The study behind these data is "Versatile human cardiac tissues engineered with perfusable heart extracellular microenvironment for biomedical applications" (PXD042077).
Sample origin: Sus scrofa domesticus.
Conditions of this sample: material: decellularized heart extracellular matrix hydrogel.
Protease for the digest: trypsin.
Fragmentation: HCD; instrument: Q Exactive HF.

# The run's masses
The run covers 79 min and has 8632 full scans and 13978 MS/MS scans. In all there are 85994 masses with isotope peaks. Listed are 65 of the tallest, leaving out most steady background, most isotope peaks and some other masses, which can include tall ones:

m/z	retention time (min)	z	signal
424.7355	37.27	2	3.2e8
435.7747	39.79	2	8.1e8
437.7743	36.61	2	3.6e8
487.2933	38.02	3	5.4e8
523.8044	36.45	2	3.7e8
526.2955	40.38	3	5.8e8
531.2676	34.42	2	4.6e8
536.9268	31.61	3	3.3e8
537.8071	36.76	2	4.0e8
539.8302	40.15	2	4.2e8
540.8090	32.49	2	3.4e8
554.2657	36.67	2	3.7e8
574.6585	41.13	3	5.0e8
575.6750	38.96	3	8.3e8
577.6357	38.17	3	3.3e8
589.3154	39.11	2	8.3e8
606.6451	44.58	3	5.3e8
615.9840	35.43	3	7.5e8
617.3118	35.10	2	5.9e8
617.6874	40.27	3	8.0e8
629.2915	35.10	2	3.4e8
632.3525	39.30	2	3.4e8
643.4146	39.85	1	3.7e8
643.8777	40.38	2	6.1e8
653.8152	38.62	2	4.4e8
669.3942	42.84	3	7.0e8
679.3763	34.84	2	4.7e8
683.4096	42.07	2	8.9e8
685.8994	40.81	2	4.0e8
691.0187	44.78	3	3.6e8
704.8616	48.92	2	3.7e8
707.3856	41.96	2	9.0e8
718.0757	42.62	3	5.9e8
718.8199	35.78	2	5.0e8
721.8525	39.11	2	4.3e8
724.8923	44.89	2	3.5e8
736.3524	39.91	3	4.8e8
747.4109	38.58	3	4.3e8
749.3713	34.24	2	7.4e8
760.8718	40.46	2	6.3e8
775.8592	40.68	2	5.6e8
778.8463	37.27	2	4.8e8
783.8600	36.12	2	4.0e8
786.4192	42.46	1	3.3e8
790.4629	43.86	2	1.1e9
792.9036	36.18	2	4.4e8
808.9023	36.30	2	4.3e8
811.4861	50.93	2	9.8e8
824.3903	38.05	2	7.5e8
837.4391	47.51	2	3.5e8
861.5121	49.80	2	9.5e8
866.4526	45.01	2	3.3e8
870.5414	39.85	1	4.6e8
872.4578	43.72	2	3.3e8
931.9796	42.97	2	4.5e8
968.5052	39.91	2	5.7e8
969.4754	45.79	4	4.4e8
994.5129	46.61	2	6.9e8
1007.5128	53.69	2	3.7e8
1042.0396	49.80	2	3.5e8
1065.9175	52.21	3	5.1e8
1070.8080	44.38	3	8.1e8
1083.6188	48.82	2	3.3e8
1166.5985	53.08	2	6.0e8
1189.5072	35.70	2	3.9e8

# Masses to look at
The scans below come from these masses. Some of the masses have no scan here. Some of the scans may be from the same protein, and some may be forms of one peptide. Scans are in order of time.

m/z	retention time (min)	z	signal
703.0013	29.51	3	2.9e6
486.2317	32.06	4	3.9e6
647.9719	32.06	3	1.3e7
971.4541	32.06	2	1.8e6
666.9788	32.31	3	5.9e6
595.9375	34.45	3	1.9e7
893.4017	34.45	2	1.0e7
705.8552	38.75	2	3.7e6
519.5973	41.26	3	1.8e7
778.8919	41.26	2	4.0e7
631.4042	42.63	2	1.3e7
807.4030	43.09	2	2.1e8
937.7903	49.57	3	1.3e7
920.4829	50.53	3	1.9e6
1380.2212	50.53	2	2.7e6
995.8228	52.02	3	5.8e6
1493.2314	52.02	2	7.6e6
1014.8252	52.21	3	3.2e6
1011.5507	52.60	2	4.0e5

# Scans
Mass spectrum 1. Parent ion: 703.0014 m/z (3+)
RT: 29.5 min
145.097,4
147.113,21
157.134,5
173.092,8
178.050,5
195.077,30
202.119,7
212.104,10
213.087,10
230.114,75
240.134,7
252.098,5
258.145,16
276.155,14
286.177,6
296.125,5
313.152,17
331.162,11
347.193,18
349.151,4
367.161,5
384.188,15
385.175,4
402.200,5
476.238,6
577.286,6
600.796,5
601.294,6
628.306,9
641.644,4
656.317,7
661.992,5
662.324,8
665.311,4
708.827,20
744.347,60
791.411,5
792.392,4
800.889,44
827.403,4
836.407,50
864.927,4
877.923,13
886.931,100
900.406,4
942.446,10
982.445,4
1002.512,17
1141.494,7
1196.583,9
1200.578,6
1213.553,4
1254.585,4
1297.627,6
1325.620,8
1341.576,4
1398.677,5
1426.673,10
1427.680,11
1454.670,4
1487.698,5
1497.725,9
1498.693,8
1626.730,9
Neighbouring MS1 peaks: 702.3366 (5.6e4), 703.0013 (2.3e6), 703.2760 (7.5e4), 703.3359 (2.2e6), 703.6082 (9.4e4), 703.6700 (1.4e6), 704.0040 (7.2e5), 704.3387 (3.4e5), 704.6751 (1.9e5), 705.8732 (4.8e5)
Assigned peaks: no assignments
Best hit: no peptide assigned

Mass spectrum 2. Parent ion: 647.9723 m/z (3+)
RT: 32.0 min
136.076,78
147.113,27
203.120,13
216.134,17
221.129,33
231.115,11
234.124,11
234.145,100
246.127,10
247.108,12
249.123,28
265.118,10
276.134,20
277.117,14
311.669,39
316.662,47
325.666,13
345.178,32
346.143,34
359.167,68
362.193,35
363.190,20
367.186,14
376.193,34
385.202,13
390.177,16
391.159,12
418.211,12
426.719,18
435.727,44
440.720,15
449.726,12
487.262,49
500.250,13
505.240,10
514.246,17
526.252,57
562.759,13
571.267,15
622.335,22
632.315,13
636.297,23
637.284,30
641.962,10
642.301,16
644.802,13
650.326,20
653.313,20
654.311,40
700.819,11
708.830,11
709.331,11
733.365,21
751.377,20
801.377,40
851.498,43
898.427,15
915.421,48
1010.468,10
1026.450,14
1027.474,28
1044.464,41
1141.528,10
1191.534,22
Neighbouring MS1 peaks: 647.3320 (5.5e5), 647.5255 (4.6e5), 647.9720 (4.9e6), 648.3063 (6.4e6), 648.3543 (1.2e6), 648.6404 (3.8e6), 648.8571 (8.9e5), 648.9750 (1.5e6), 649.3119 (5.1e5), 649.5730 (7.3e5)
Assigned peaks: {"147.113": "y1 +K", "234.145": "y2 +S", "363.190": "y3 +E", "526.252": "y4 +Y", "654.311": "y5 +Q", "801.377": "y6 +F", "915.421": "y7 +N", "1044.464": "y8 +E", "1191.534": "y9 +F", "359.167": "b3 +RSD", "487.262": "b4 +K", "650.326": "b5 +Y", "325.666": "b5^2", "751.377": "b6 +T", "376.193": "b6^2", "449.726": "b7^2 +F", "514.246": "b8^2 +E", "1141.528": "b9 +N", "571.267": "b9^2", "644.802": "b10^2 +F", "708.830": "b11^2 +Q", "216.134": "y2-18", "345.178": "y3-18", "636.297": "y5-18", "637.284": "y5-17", "1026.450": "y8-18", "632.315": "b5-18", "316.662": "b5-18^2", "733.365": "b6-18", "367.186": "b6-18^2", "440.720": "b7-18^2", "1010.468": "b8-17", "505.240": "b8-18^2", "562.759": "b9-17^2", "622.335": "a5", "641.962": "prec-18^3", "642.301": "prec-17^3", "221.129": "internal TF-28", "231.115": "internal TF-18", "247.108": "internal YT-18", "249.123": "internal TF", "265.118": "internal YT", "276.134": "internal FQ", "277.117": "internal FE", "390.177": "internal NFQ", "391.159": "internal FEN", "136.076": "immonium Y", "709.331": "b11^2 iso1"}
Best hit: RSDKYTFENFQYESK 0.99

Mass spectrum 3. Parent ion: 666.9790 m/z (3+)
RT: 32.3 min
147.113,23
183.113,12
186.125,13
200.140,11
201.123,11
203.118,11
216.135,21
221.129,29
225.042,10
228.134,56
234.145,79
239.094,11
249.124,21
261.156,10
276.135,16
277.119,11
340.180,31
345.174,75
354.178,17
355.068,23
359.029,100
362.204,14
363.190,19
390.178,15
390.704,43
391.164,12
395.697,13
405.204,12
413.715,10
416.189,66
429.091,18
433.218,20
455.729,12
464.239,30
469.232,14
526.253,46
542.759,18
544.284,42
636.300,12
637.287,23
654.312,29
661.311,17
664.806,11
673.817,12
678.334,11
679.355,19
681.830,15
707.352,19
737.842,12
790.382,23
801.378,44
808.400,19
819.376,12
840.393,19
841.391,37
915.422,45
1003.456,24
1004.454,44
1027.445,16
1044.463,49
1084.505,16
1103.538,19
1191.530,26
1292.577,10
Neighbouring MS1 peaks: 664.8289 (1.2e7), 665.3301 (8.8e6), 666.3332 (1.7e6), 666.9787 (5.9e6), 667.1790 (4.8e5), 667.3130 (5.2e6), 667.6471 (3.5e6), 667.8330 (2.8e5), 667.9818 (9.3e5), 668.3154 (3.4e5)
Against scan 2, this peptide measures about 57.02 Da heavier. Shared peaks include that scan's y2, y3, y4, y5, y6, y7, y8 and y9. Moved by the same mass, divided by the ion's charge: that scan's b3 to 416.189, b4 to 544.284, b5 to 707.352, b5^2 to 354.178, b6 to 808.400.
Assigned peaks: {"147.113": "y1 +K", "234.145": "y2 +S", "363.190": "y3 +E", "526.253": "y4 +Y", "654.312": "y5 +Q", "801.378": "y6 +F", "915.422": "y7 +N", "1044.463": "y8 +E", "1191.530": "y9 +F", "1292.577": "y10 +T", "416.189": "b3 +[Carbamidomethyl]-RSD", "544.284": "b4 +K", "707.352": "b5 +Y", "354.178": "b5^2", "808.400": "b6 +T", "1084.505": "b8 +FE", "542.759": "b8^2", "216.135": "y2-18", "345.174": "y3-18", "636.300": "y5-18", "637.287": "y5-17", "1027.445": "y8-17", "790.382": "b6-18", "395.697": "b6-18^2", "469.232": "b7-18^2", "664.806": "b10-17^2", "679.355": "a5", "661.311": "prec-17^3", "221.129": "internal TF-28", "249.124": "internal TF", "276.135": "internal FQ", "277.119": "internal FE", "390.178": "internal NFQ", "391.164": "internal FEN"}
Best hit: [Carbamidomethyl]-RSDKYTFENFQYESK 0.70

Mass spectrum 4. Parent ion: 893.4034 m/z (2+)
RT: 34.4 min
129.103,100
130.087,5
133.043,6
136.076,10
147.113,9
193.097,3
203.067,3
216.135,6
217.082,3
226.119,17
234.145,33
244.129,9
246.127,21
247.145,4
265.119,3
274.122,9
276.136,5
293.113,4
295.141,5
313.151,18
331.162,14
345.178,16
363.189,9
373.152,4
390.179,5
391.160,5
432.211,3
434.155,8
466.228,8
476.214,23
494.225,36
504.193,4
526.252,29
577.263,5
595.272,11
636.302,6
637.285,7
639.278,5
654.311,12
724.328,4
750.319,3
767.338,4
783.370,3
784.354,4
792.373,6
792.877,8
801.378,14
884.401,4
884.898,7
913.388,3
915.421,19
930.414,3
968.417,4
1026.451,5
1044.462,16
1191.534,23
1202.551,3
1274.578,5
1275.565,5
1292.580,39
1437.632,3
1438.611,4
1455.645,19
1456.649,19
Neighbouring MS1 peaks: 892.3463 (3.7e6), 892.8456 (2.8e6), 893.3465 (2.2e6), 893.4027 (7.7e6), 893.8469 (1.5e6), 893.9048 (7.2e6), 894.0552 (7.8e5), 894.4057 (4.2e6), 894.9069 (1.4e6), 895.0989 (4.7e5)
Against scan 2, the neutral mass is about 156.10 Da lighter. Shared peaks include that scan's y2, y3, y4, y5, y6, y7, y8 and y9. Shifted by that mass: scan 2's b3 to 203.067 (b2 here), b4 to 331.162 (b3 here), b5 to 494.225 (b4 here), b6 to 595.272 (b5 here).
Assigned peaks: {"147.113": "y1 +K", "234.145": "y2 +S", "363.189": "y3 +E", "526.252": "y4 +Y", "654.311": "y5 +Q", "801.378": "y6 +F", "915.421": "y7 +N", "1044.462": "y8 +E", "1191.534": "y9 +F", "1292.580": "y10 +T", "1455.645": "y11 +Y", "792.373": "y12^2 +K", "203.067": "b2 +SD", "331.162": "b3 +K", "494.225": "b4 +Y", "595.272": "b5 +T", "129.103": "y1-18", "130.087": "y1-17", "216.135": "y2-18", "345.178": "y3-18", "636.302": "y5-18", "637.285": "y5-17", "783.370": "y6-18", "784.354": "y6-17", "1026.451": "y8-18", "1274.578": "y10-18", "1275.565": "y10-17", "1437.632": "y11-18", "1438.611": "y11-17", "313.151": "b3-18", "476.214": "b4-18", "577.263": "b5-18", "724.328": "b6-18", "466.228": "a4", "884.401": "prec-18^2", "217.082": "internal ES", "244.129": "internal DK", "265.119": "internal YT", "276.136": "internal FQ", "293.113": "internal YE", "373.152": "internal FEN-18", "390.179": "internal NFQ", "391.160": "internal FEN", "136.076": "immonium Y", "792.877": "y12^2 iso1", "884.898": "prec-18^2 iso1", "1456.649": "y11 iso1"}
Best hit: SDKYTFENFQYESK 0.99

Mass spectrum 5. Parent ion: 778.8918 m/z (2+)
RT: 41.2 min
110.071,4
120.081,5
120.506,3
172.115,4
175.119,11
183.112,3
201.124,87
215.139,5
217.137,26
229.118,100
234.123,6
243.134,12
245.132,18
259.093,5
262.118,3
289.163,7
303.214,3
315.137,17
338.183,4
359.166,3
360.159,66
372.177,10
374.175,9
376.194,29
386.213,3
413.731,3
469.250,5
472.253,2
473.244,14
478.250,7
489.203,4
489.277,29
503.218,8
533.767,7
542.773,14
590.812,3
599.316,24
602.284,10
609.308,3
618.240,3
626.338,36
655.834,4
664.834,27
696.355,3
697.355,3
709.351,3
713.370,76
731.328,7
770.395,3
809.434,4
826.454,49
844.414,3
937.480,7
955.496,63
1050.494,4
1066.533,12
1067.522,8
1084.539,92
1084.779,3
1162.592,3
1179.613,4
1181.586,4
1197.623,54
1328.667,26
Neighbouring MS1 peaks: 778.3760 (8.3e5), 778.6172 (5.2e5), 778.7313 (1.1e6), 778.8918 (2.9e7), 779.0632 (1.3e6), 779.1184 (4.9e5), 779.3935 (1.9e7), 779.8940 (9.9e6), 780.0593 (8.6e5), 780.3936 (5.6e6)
Assigned peaks: {"175.119": "y1 +R", "289.163": "y2 +N", "376.194": "y3 +S", "489.277": "y4 +L", "626.338": "y5 +H", "713.370": "y6 +S", "826.454": "y7 +L", "413.731": "y7^2", "955.496": "y8 +E", "478.250": "y8^2", "1084.539": "y9 +E", "542.773": "y9^2", "1197.623": "y10 +L", "599.316": "y10^2", "1328.667": "y11 +M", "664.834": "y11^2", "229.118": "b2 +DI", "360.159": "b3 +M", "473.244": "b4 +L", "602.284": "b5 +E", "731.328": "b6 +E", "844.414": "b7 +L", "1181.586": "b10 +SHL", "359.166": "y3-17", "472.253": "y4-17", "609.308": "y5-17", "809.434": "y7-17", "937.480": "y8-18", "469.250": "y8-18^2", "1066.533": "y9-18", "1067.522": "y9-17", "533.767": "y9-18^2", "1179.613": "y10-18", "655.834": "y11-18^2", "1050.494": "b9-18", "201.124": "a2", "215.139": "internal LE-28", "217.137": "internal IM-28", "243.134": "internal LE", "245.132": "internal IM", "259.093": "internal EE", "338.183": "internal LSH", "372.177": "internal LEE", "374.175": "internal MLE", "503.218": "internal MLEE", "110.071": "immonium H"}
Best hit: DIMLEELSHLSNR 0.99

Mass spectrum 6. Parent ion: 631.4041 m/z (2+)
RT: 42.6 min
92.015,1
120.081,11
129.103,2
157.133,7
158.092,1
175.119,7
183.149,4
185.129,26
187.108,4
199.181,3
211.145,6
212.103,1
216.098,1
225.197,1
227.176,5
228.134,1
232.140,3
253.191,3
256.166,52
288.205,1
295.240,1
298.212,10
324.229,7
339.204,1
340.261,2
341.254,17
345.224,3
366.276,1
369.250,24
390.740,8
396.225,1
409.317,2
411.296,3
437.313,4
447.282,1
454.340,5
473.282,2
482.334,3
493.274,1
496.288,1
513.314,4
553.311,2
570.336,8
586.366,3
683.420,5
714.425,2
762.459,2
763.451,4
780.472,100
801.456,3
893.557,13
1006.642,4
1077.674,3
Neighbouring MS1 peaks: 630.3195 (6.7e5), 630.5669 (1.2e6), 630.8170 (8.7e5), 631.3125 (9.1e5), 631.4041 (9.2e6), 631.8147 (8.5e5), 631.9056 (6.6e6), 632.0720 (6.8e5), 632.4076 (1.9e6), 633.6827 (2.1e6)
Assigned peaks: {"175.119": "y1 +R", "288.205": "y2 +L", "513.314": "y5 +PGA", "570.336": "y6 +G", "683.420": "y7 +L", "780.472": "y8 +P", "390.740": "y8^2", "893.557": "y9 +L", "447.282": "y9^2", "1006.642": "y10 +L", "1077.674": "y11 +A", "185.129": "b2 +LA", "256.166": "b3 +A", "369.250": "b4 +L", "482.334": "b5 +L", "158.092": "y1-17", "496.288": "y5-17", "553.311": "y6-17", "763.451": "y8-17", "157.133": "a2", "341.254": "a4", "454.340": "a5", "183.149": "internal LP-28", "199.181": "internal LL-28", "211.145": "internal LP", "212.103": "internal GPG", "227.176": "internal LL", "298.212": "internal ALL", "324.229": "internal LLP", "339.204": "internal PGAL", "437.313": "internal LLPL", "493.274": "internal PLGPGA"}
Best hit: LAALLPLGPGALR 0.99

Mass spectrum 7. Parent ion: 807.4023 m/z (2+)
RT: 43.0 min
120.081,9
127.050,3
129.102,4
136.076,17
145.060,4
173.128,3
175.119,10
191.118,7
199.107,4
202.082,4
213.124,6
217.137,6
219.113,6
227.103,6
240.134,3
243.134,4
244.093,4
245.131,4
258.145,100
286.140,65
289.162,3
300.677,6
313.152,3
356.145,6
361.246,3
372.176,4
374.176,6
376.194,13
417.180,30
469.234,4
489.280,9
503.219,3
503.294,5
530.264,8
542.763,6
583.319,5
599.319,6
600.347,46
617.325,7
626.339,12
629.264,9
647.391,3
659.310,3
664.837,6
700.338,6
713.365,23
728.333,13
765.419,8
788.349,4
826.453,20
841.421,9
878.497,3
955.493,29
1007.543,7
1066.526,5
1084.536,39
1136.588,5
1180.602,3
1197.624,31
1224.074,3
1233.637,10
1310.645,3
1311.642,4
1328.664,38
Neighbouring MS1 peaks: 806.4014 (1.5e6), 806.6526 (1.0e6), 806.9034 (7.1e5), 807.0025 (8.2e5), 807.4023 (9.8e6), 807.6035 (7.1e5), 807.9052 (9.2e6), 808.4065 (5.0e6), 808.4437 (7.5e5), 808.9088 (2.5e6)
Relative to scan 5, the neutral mass is about 57.02 Da heavier. The peaks in common include scan 5's y6, y7, y8, y9, y10, y10^2, y11 and y11^2. Moved by the same mass: that scan's b2 to 286.140, b3 to 417.180, b4 to 530.264, b5 to 659.310, b6 to 788.349.
Assigned peaks: {"175.119": "y1 +R", "289.162": "y2 +N", "376.194": "y3 +S", "489.280": "y4 +L", "626.339": "y5 +H", "713.365": "y6 +S", "826.453": "y7 +L", "955.493": "y8 +E", "1084.536": "y9 +E", "1197.624": "y10 +L", "599.319": "y10^2", "1328.664": "y11 +M", "664.837": "y11^2", "286.140": "b2 +[Carbamidomethyl]-DI", "417.180": "b3 +M", "530.264": "b4 +L", "659.310": "b5 +E", "788.349": "b6 +E", "1066.526": "y9-18", "1180.602": "y10-17", "1310.645": "y11-18", "1311.642": "y11-17", "145.060": "a1", "258.145": "a2", "202.082": "internal SN", "217.137": "internal IM-28", "243.134": "internal LE", "245.131": "internal IM", "372.176": "internal LEE", "374.176": "internal MLE", "503.219": "internal MLEE"}
Best hit: [Carbamidomethyl]-DIMLEELSHLSNR 0.55; alternatively D[Carbamidomethyl]IMLEELSHLSNR 0.05
Same sequence; the site is what is uncertain.

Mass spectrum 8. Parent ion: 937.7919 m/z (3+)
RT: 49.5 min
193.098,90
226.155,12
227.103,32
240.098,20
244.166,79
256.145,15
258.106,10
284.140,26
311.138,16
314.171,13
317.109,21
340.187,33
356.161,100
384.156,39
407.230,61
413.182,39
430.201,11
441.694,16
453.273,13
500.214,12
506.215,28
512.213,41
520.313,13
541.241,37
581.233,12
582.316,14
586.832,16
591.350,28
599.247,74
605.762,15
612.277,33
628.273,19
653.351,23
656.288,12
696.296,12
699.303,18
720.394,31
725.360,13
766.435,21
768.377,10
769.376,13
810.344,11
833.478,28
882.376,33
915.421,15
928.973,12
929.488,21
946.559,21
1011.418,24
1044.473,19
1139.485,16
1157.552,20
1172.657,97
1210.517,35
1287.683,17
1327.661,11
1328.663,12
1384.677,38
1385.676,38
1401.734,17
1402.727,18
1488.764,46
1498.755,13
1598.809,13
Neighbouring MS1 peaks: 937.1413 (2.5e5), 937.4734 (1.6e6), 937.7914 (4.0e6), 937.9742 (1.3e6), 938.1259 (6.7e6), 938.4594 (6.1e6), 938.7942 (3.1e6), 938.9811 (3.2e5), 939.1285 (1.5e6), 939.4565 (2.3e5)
Assigned peaks: {"244.166": "y2 +PK", "407.230": "y3 +Y", "520.313": "y4 +L", "591.350": "y5 +A", "720.394": "y6 +E", "833.478": "y7 +L", "946.559": "y8 +L", "1172.657": "y10 +PE", "586.832": "y10^2", "1287.683": "y11 +D", "1401.734": "y12 +N", "1488.764": "y13 +S", "384.156": "b2 +[Carbamidomethyl]-YY", "512.213": "b3 +Q", "599.247": "b4 +S", "696.296": "b5 +P", "882.376": "b6 +W", "1011.418": "b7 +E", "1139.485": "b8 +Q", "1210.517": "b9 +A", "226.155": "y2-18", "581.233": "b4-18", "193.098": "a1", "356.161": "a2", "227.103": "internal PE", "256.145": "internal PW-28", "284.140": "internal PW", "314.171": "internal LEA", "317.109": "internal SND", "340.187": "internal PEL", "413.182": "internal PWE", "453.273": "internal PELL", "500.214": "internal SPWE", "541.241": "internal PWEQ", "582.316": "internal PELLE", "612.277": "internal PWEQA", "653.351": "internal PELLEA", "725.360": "internal PWEQAI", "1402.727": "y12 iso1"}
Best hit: [Carbamidomethyl]-YYQSPWEQAISNDPELLEALYPK 0.70

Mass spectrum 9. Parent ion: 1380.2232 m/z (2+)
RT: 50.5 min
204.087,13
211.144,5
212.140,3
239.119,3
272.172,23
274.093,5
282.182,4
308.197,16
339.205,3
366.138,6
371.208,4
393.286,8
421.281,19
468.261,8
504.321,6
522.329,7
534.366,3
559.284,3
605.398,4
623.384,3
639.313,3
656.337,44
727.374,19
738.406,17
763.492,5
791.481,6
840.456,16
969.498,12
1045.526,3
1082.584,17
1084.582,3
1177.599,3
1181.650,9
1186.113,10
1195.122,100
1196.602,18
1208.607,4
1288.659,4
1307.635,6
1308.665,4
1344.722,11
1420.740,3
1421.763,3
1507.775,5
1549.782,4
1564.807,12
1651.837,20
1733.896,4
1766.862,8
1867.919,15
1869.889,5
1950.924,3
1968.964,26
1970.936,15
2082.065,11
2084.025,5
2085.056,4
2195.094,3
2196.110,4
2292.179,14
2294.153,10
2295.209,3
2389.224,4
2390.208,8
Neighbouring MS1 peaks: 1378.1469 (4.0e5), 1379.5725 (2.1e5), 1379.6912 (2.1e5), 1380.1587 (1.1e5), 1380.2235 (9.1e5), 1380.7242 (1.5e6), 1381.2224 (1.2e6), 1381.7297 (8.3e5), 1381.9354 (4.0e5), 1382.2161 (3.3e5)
Assigned peaks: {"272.172": "y2 +PR", "559.284": "y5 +SAE", "656.337": "y6 +P", "727.374": "y7 +A", "840.456": "y8 +L", "969.498": "y9 +E", "1082.584": "y10 +L", "1181.650": "y11 +V", "1344.722": "y12 +Y", "1507.775": "y13 +Y", "1564.807": "y14 +G", "1651.837": "y15 +S", "1766.862": "y16 +D", "1867.919": "y17 +T", "1968.964": "y18 +T", "2082.065": "y19 +L", "2195.094": "y20 +L", "2292.179": "y21 +P", "2389.224": "y22 +P", "1195.122": "y22^2", "371.208": "b3 +LAW", "468.261": "b4 +P", "791.481": "b7 +PLL", "639.313": "y6-17", "1950.924": "y18-18", "1186.113": "y22-18^2", "763.492": "a7", "211.144": "internal PL", "282.182": "internal LAP", "308.197": "internal PPL", "421.281": "internal PPLL", "522.329": "internal PPLLT", "2196.110": "y20 iso1", "2390.208": "y22 iso1"}
Best hit: LAWPPLLTTDSGYYVLELAPSAEPR 0.99

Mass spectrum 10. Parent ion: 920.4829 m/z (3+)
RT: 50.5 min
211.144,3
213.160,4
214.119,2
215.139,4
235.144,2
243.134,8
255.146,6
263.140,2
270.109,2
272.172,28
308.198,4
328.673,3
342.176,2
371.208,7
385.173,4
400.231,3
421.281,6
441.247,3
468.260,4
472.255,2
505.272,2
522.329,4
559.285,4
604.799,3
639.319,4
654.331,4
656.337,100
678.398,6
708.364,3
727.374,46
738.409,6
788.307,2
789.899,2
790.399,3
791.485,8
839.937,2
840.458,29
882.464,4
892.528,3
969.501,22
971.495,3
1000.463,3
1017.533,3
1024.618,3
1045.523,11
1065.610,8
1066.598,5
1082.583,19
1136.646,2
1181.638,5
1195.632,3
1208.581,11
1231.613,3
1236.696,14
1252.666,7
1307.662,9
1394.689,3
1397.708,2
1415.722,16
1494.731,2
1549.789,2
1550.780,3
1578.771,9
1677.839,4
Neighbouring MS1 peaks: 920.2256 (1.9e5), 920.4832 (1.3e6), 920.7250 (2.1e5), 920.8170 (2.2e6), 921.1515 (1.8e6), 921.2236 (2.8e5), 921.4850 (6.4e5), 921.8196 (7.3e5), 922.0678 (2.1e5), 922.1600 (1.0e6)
Same neutral mass as scan 9, at another charge and at about the same time. The peaks in common include that scan's b7, y2, y5, y6, y7, y8, y9 and y10.
Assigned peaks: {"272.172": "y2 +PR", "472.255": "y4 +AE", "559.285": "y5 +S", "656.337": "y6 +P", "328.673": "y6^2", "727.374": "y7 +A", "840.458": "y8 +L", "969.501": "y9 +E", "1082.583": "y10 +L", "371.208": "b3 +LAW", "468.260": "b4 +P", "678.398": "b6 +PL", "791.485": "b7 +L", "892.528": "b8 +T", "1195.632": "b11 +TDS", "1252.666": "b12 +G", "1415.722": "b13 +Y", "1578.771": "b14 +Y", "1677.839": "b15 +V", "255.146": "y2-17", "639.319": "y6-17", "1397.708": "b13-18", "1550.780": "a14", "211.144": "internal PL", "213.160": "internal VL", "215.139": "internal LT", "235.144": "internal YV-28", "243.134": "internal LE", "263.140": "internal YV", "308.198": "internal PPL", "385.173": "internal PSAE", "421.281": "internal PPLL", "522.329": "internal PPLLT"}
Best hit: LAWPPLLTTDSGYYVLELAPSAEPR 0.99

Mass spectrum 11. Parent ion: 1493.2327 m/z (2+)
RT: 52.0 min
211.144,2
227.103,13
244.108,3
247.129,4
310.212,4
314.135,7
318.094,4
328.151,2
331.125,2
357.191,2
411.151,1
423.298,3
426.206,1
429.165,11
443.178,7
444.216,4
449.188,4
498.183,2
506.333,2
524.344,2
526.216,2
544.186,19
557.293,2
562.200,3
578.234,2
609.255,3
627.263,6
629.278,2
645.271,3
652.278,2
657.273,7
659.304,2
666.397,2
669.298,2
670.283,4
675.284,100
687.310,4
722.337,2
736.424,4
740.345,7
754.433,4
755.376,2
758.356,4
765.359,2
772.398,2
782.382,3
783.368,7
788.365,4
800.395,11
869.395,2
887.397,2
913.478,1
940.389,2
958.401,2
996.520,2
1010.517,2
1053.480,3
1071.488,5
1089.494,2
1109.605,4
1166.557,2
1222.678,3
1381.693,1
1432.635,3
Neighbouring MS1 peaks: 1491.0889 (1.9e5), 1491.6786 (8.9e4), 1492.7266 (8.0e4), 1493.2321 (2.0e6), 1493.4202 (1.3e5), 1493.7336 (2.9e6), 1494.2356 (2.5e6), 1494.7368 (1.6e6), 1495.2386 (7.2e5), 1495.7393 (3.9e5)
Assigned peaks: {"247.129": "y2 +DL", "449.188": "y4 +SD", "578.234": "y5 +E", "675.284": "y6 +P", "788.365": "y7 +I", "1432.635": "y13", "244.108": "b2 +GW", "357.191": "b3 +I", "687.310": "b6 +SEN", "800.395": "b7 +I", "1010.517": "b9 +PI", "1109.605": "b10 +V", "1222.678": "b11 +I", "657.273": "y6-18", "669.298": "b6-18", "670.283": "b6-17", "782.382": "b7-18", "783.368": "b7-17", "772.398": "a7", "211.144": "internal IP", "227.103": "internal EP", "310.212": "internal PIV", "314.135": "internal PES", "318.094": "internal SDD", "328.151": "internal TEP", "331.125": "internal SEN", "423.298": "internal IPIV", "429.165": "internal PESD", "443.178": "internal PTED", "524.344": "internal PIVIT", "544.186": "internal PESDD", "645.271": "internal PTEDTT"}
Best hit: GWISENIPIVITTEPTEDTTIPESDDL 0.99

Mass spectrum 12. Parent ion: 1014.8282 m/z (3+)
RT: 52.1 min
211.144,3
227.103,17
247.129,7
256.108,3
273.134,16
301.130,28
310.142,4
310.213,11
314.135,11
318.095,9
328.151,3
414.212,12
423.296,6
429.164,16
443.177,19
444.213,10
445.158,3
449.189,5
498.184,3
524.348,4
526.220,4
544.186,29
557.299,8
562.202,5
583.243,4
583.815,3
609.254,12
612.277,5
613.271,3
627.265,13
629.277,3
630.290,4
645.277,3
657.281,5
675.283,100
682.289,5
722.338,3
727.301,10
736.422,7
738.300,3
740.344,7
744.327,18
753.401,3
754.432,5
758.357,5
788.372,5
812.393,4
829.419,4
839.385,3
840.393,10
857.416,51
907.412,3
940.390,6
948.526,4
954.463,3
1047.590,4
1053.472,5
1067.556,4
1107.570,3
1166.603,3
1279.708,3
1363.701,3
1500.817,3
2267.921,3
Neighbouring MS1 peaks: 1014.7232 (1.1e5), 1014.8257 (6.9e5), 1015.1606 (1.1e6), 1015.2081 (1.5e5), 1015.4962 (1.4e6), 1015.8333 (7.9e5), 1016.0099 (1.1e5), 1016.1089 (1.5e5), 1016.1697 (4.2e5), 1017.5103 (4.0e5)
Compared with scan 11, the neutral mass is about 57.01 Da heavier. Recurring here: that scan's y2, y4, y6 and y7. Moved by the same mass: scan 11's b3 to 414.212, b6 to 744.327, b7 to 857.416, b10 to 1166.603, b11 to 1279.708.
Assigned peaks: {"247.129": "y2 +DL", "449.189": "y4 +SD", "675.283": "y6 +PE", "788.372": "y7 +I", "301.130": "b2 +[Carbamidomethyl]-GW", "414.212": "b3 +I", "630.290": "b5 +SE", "744.327": "b6 +N", "857.416": "b7 +I", "954.463": "b8 +P", "1067.556": "b9 +I", "1166.603": "b10 +V", "1279.708": "b11 +I", "657.281": "y6-18", "612.277": "b5-18", "727.301": "b6-17", "840.393": "b7-17", "273.134": "a2", "829.419": "a7", "211.144": "internal IP", "227.103": "internal EP", "310.142": "internal TEP-18", "310.213": "internal PIV", "314.135": "internal PES", "318.095": "internal SDD", "328.151": "internal TEP", "423.296": "internal IPIV", "429.164": "internal PESD", "443.177": "internal PTED", "524.348": "internal PIVIT", "544.186": "internal PESDD", "645.277": "internal PTEDTT"}
Best hit: [Carbamidomethyl]-GWISENIPIVITTEPTEDTTIPESDDL 0.75

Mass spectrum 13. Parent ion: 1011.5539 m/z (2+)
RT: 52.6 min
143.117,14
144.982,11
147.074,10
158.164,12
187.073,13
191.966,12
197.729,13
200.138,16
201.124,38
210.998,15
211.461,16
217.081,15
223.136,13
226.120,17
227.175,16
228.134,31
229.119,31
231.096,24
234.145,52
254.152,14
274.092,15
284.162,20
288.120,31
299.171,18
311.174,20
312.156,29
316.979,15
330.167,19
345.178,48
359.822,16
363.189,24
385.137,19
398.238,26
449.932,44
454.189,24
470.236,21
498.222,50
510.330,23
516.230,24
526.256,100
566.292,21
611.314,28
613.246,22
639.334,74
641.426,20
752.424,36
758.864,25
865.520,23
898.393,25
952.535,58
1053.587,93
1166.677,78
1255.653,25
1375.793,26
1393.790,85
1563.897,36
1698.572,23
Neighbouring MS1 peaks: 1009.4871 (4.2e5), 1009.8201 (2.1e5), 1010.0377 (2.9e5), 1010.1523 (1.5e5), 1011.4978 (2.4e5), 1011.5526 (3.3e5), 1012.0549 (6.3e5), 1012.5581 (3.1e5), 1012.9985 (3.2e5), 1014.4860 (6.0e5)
Assigned peaks: {"234.145": "y2 +SK", "363.189": "y3 +E", "526.256": "y4 +Y", "639.334": "y5 +L", "752.424": "y6 +L", "952.535": "y8 +SL", "1053.587": "y9 +T", "1166.677": "y10 +L", "1393.790": "y12 +NL", "1563.897": "y14 +GI", "229.119": "b2 +LD", "330.167": "b3 +T", "516.230": "b5 +EG", "345.178": "y3-18", "1375.793": "y12-18", "312.156": "b3-18", "498.222": "b5-18", "611.314": "b6-18", "201.124": "a2", "187.073": "internal EG", "200.138": "internal IN-28", "217.081": "internal DT", "227.175": "internal LL", "228.134": "internal IN", "231.096": "internal TE", "288.120": "internal TEG", "398.238": "internal GINL"}
Best hit: LDTEGINLLTSLLLYESK 0.99

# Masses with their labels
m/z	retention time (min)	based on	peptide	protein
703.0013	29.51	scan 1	unknown	-
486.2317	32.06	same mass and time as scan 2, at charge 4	RSDKYTFENFQYESK	Myozenin 2 (A0A4X1V397)
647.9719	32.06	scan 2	RSDKYTFENFQYESK	Myozenin 2 (A0A4X1V397)
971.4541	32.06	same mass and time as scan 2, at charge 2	RSDKYTFENFQYESK	Myozenin 2 (A0A4X1V397)
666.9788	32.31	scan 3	[Carbamidomethyl]-RSDKYTFENFQYESK (uncertain)	Myozenin 2 (A0A4X1V397), if the peptide is right
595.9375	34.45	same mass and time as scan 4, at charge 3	SDKYTFENFQYESK	Myozenin 2 (A0A4X1V397)
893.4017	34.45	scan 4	SDKYTFENFQYESK	Myozenin 2 (A0A4X1V397)
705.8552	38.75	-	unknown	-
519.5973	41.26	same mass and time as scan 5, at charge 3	DIMLEELSHLSNR	Myozenin 2 (A0A4X1V397)
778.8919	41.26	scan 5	DIMLEELSHLSNR	Myozenin 2 (A0A4X1V397)
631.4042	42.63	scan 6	LAALLPLGPGALR	von Willebrand factor A domain containing 1 (A0A4X1WAA7)
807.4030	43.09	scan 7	[Carbamidomethyl]-DIMLEELSHLSNR (uncertain)	Myozenin 2 (A0A4X1V397), if the peptide is right
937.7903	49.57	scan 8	[Carbamidomethyl]-YYQSPWEQAISNDPELLEALYPK (uncertain)	Myozenin 2 (A0A4X1V397), if the peptide is right
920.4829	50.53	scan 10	LAWPPLLTTDSGYYVLELAPSAEPR	von Willebrand factor A domain containing 1 (A0A4X1WAA7)
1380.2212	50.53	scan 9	LAWPPLLTTDSGYYVLELAPSAEPR	von Willebrand factor A domain containing 1 (A0A4X1WAA7)
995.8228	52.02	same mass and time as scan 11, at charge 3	GWISENIPIVITTEPTEDTTIPESDDL	Myozenin 2 (A0A4X1V397)
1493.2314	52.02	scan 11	GWISENIPIVITTEPTEDTTIPESDDL	Myozenin 2 (A0A4X1V397)
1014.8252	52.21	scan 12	[Carbamidomethyl]-GWISENIPIVITTEPTEDTTIPESDDL (uncertain)	Myozenin 2 (A0A4X1V397), if the peptide is right
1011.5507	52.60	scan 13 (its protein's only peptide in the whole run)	LDTEGINLLTSLLLYESK	cyclin-dependent kinase (A0A4X1UQT6) (rests on one peptide)

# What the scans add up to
- Scans 2, 4, 5 and 11: 4 peptides of Myozenin 2 (A0A4X1V397). These scans cover residues 41-53, 64-78 and 249-275 of its 275 residues. Scans 3, 7, 8 and 12 may belong here too.
- Scans 6, 9 and 10: 2 peptides of von Willebrand factor A domain containing 1 (LOC100525876, A0A4X1WAA7). These scans cover residues 97-109 and 267-291 of its 689 residues.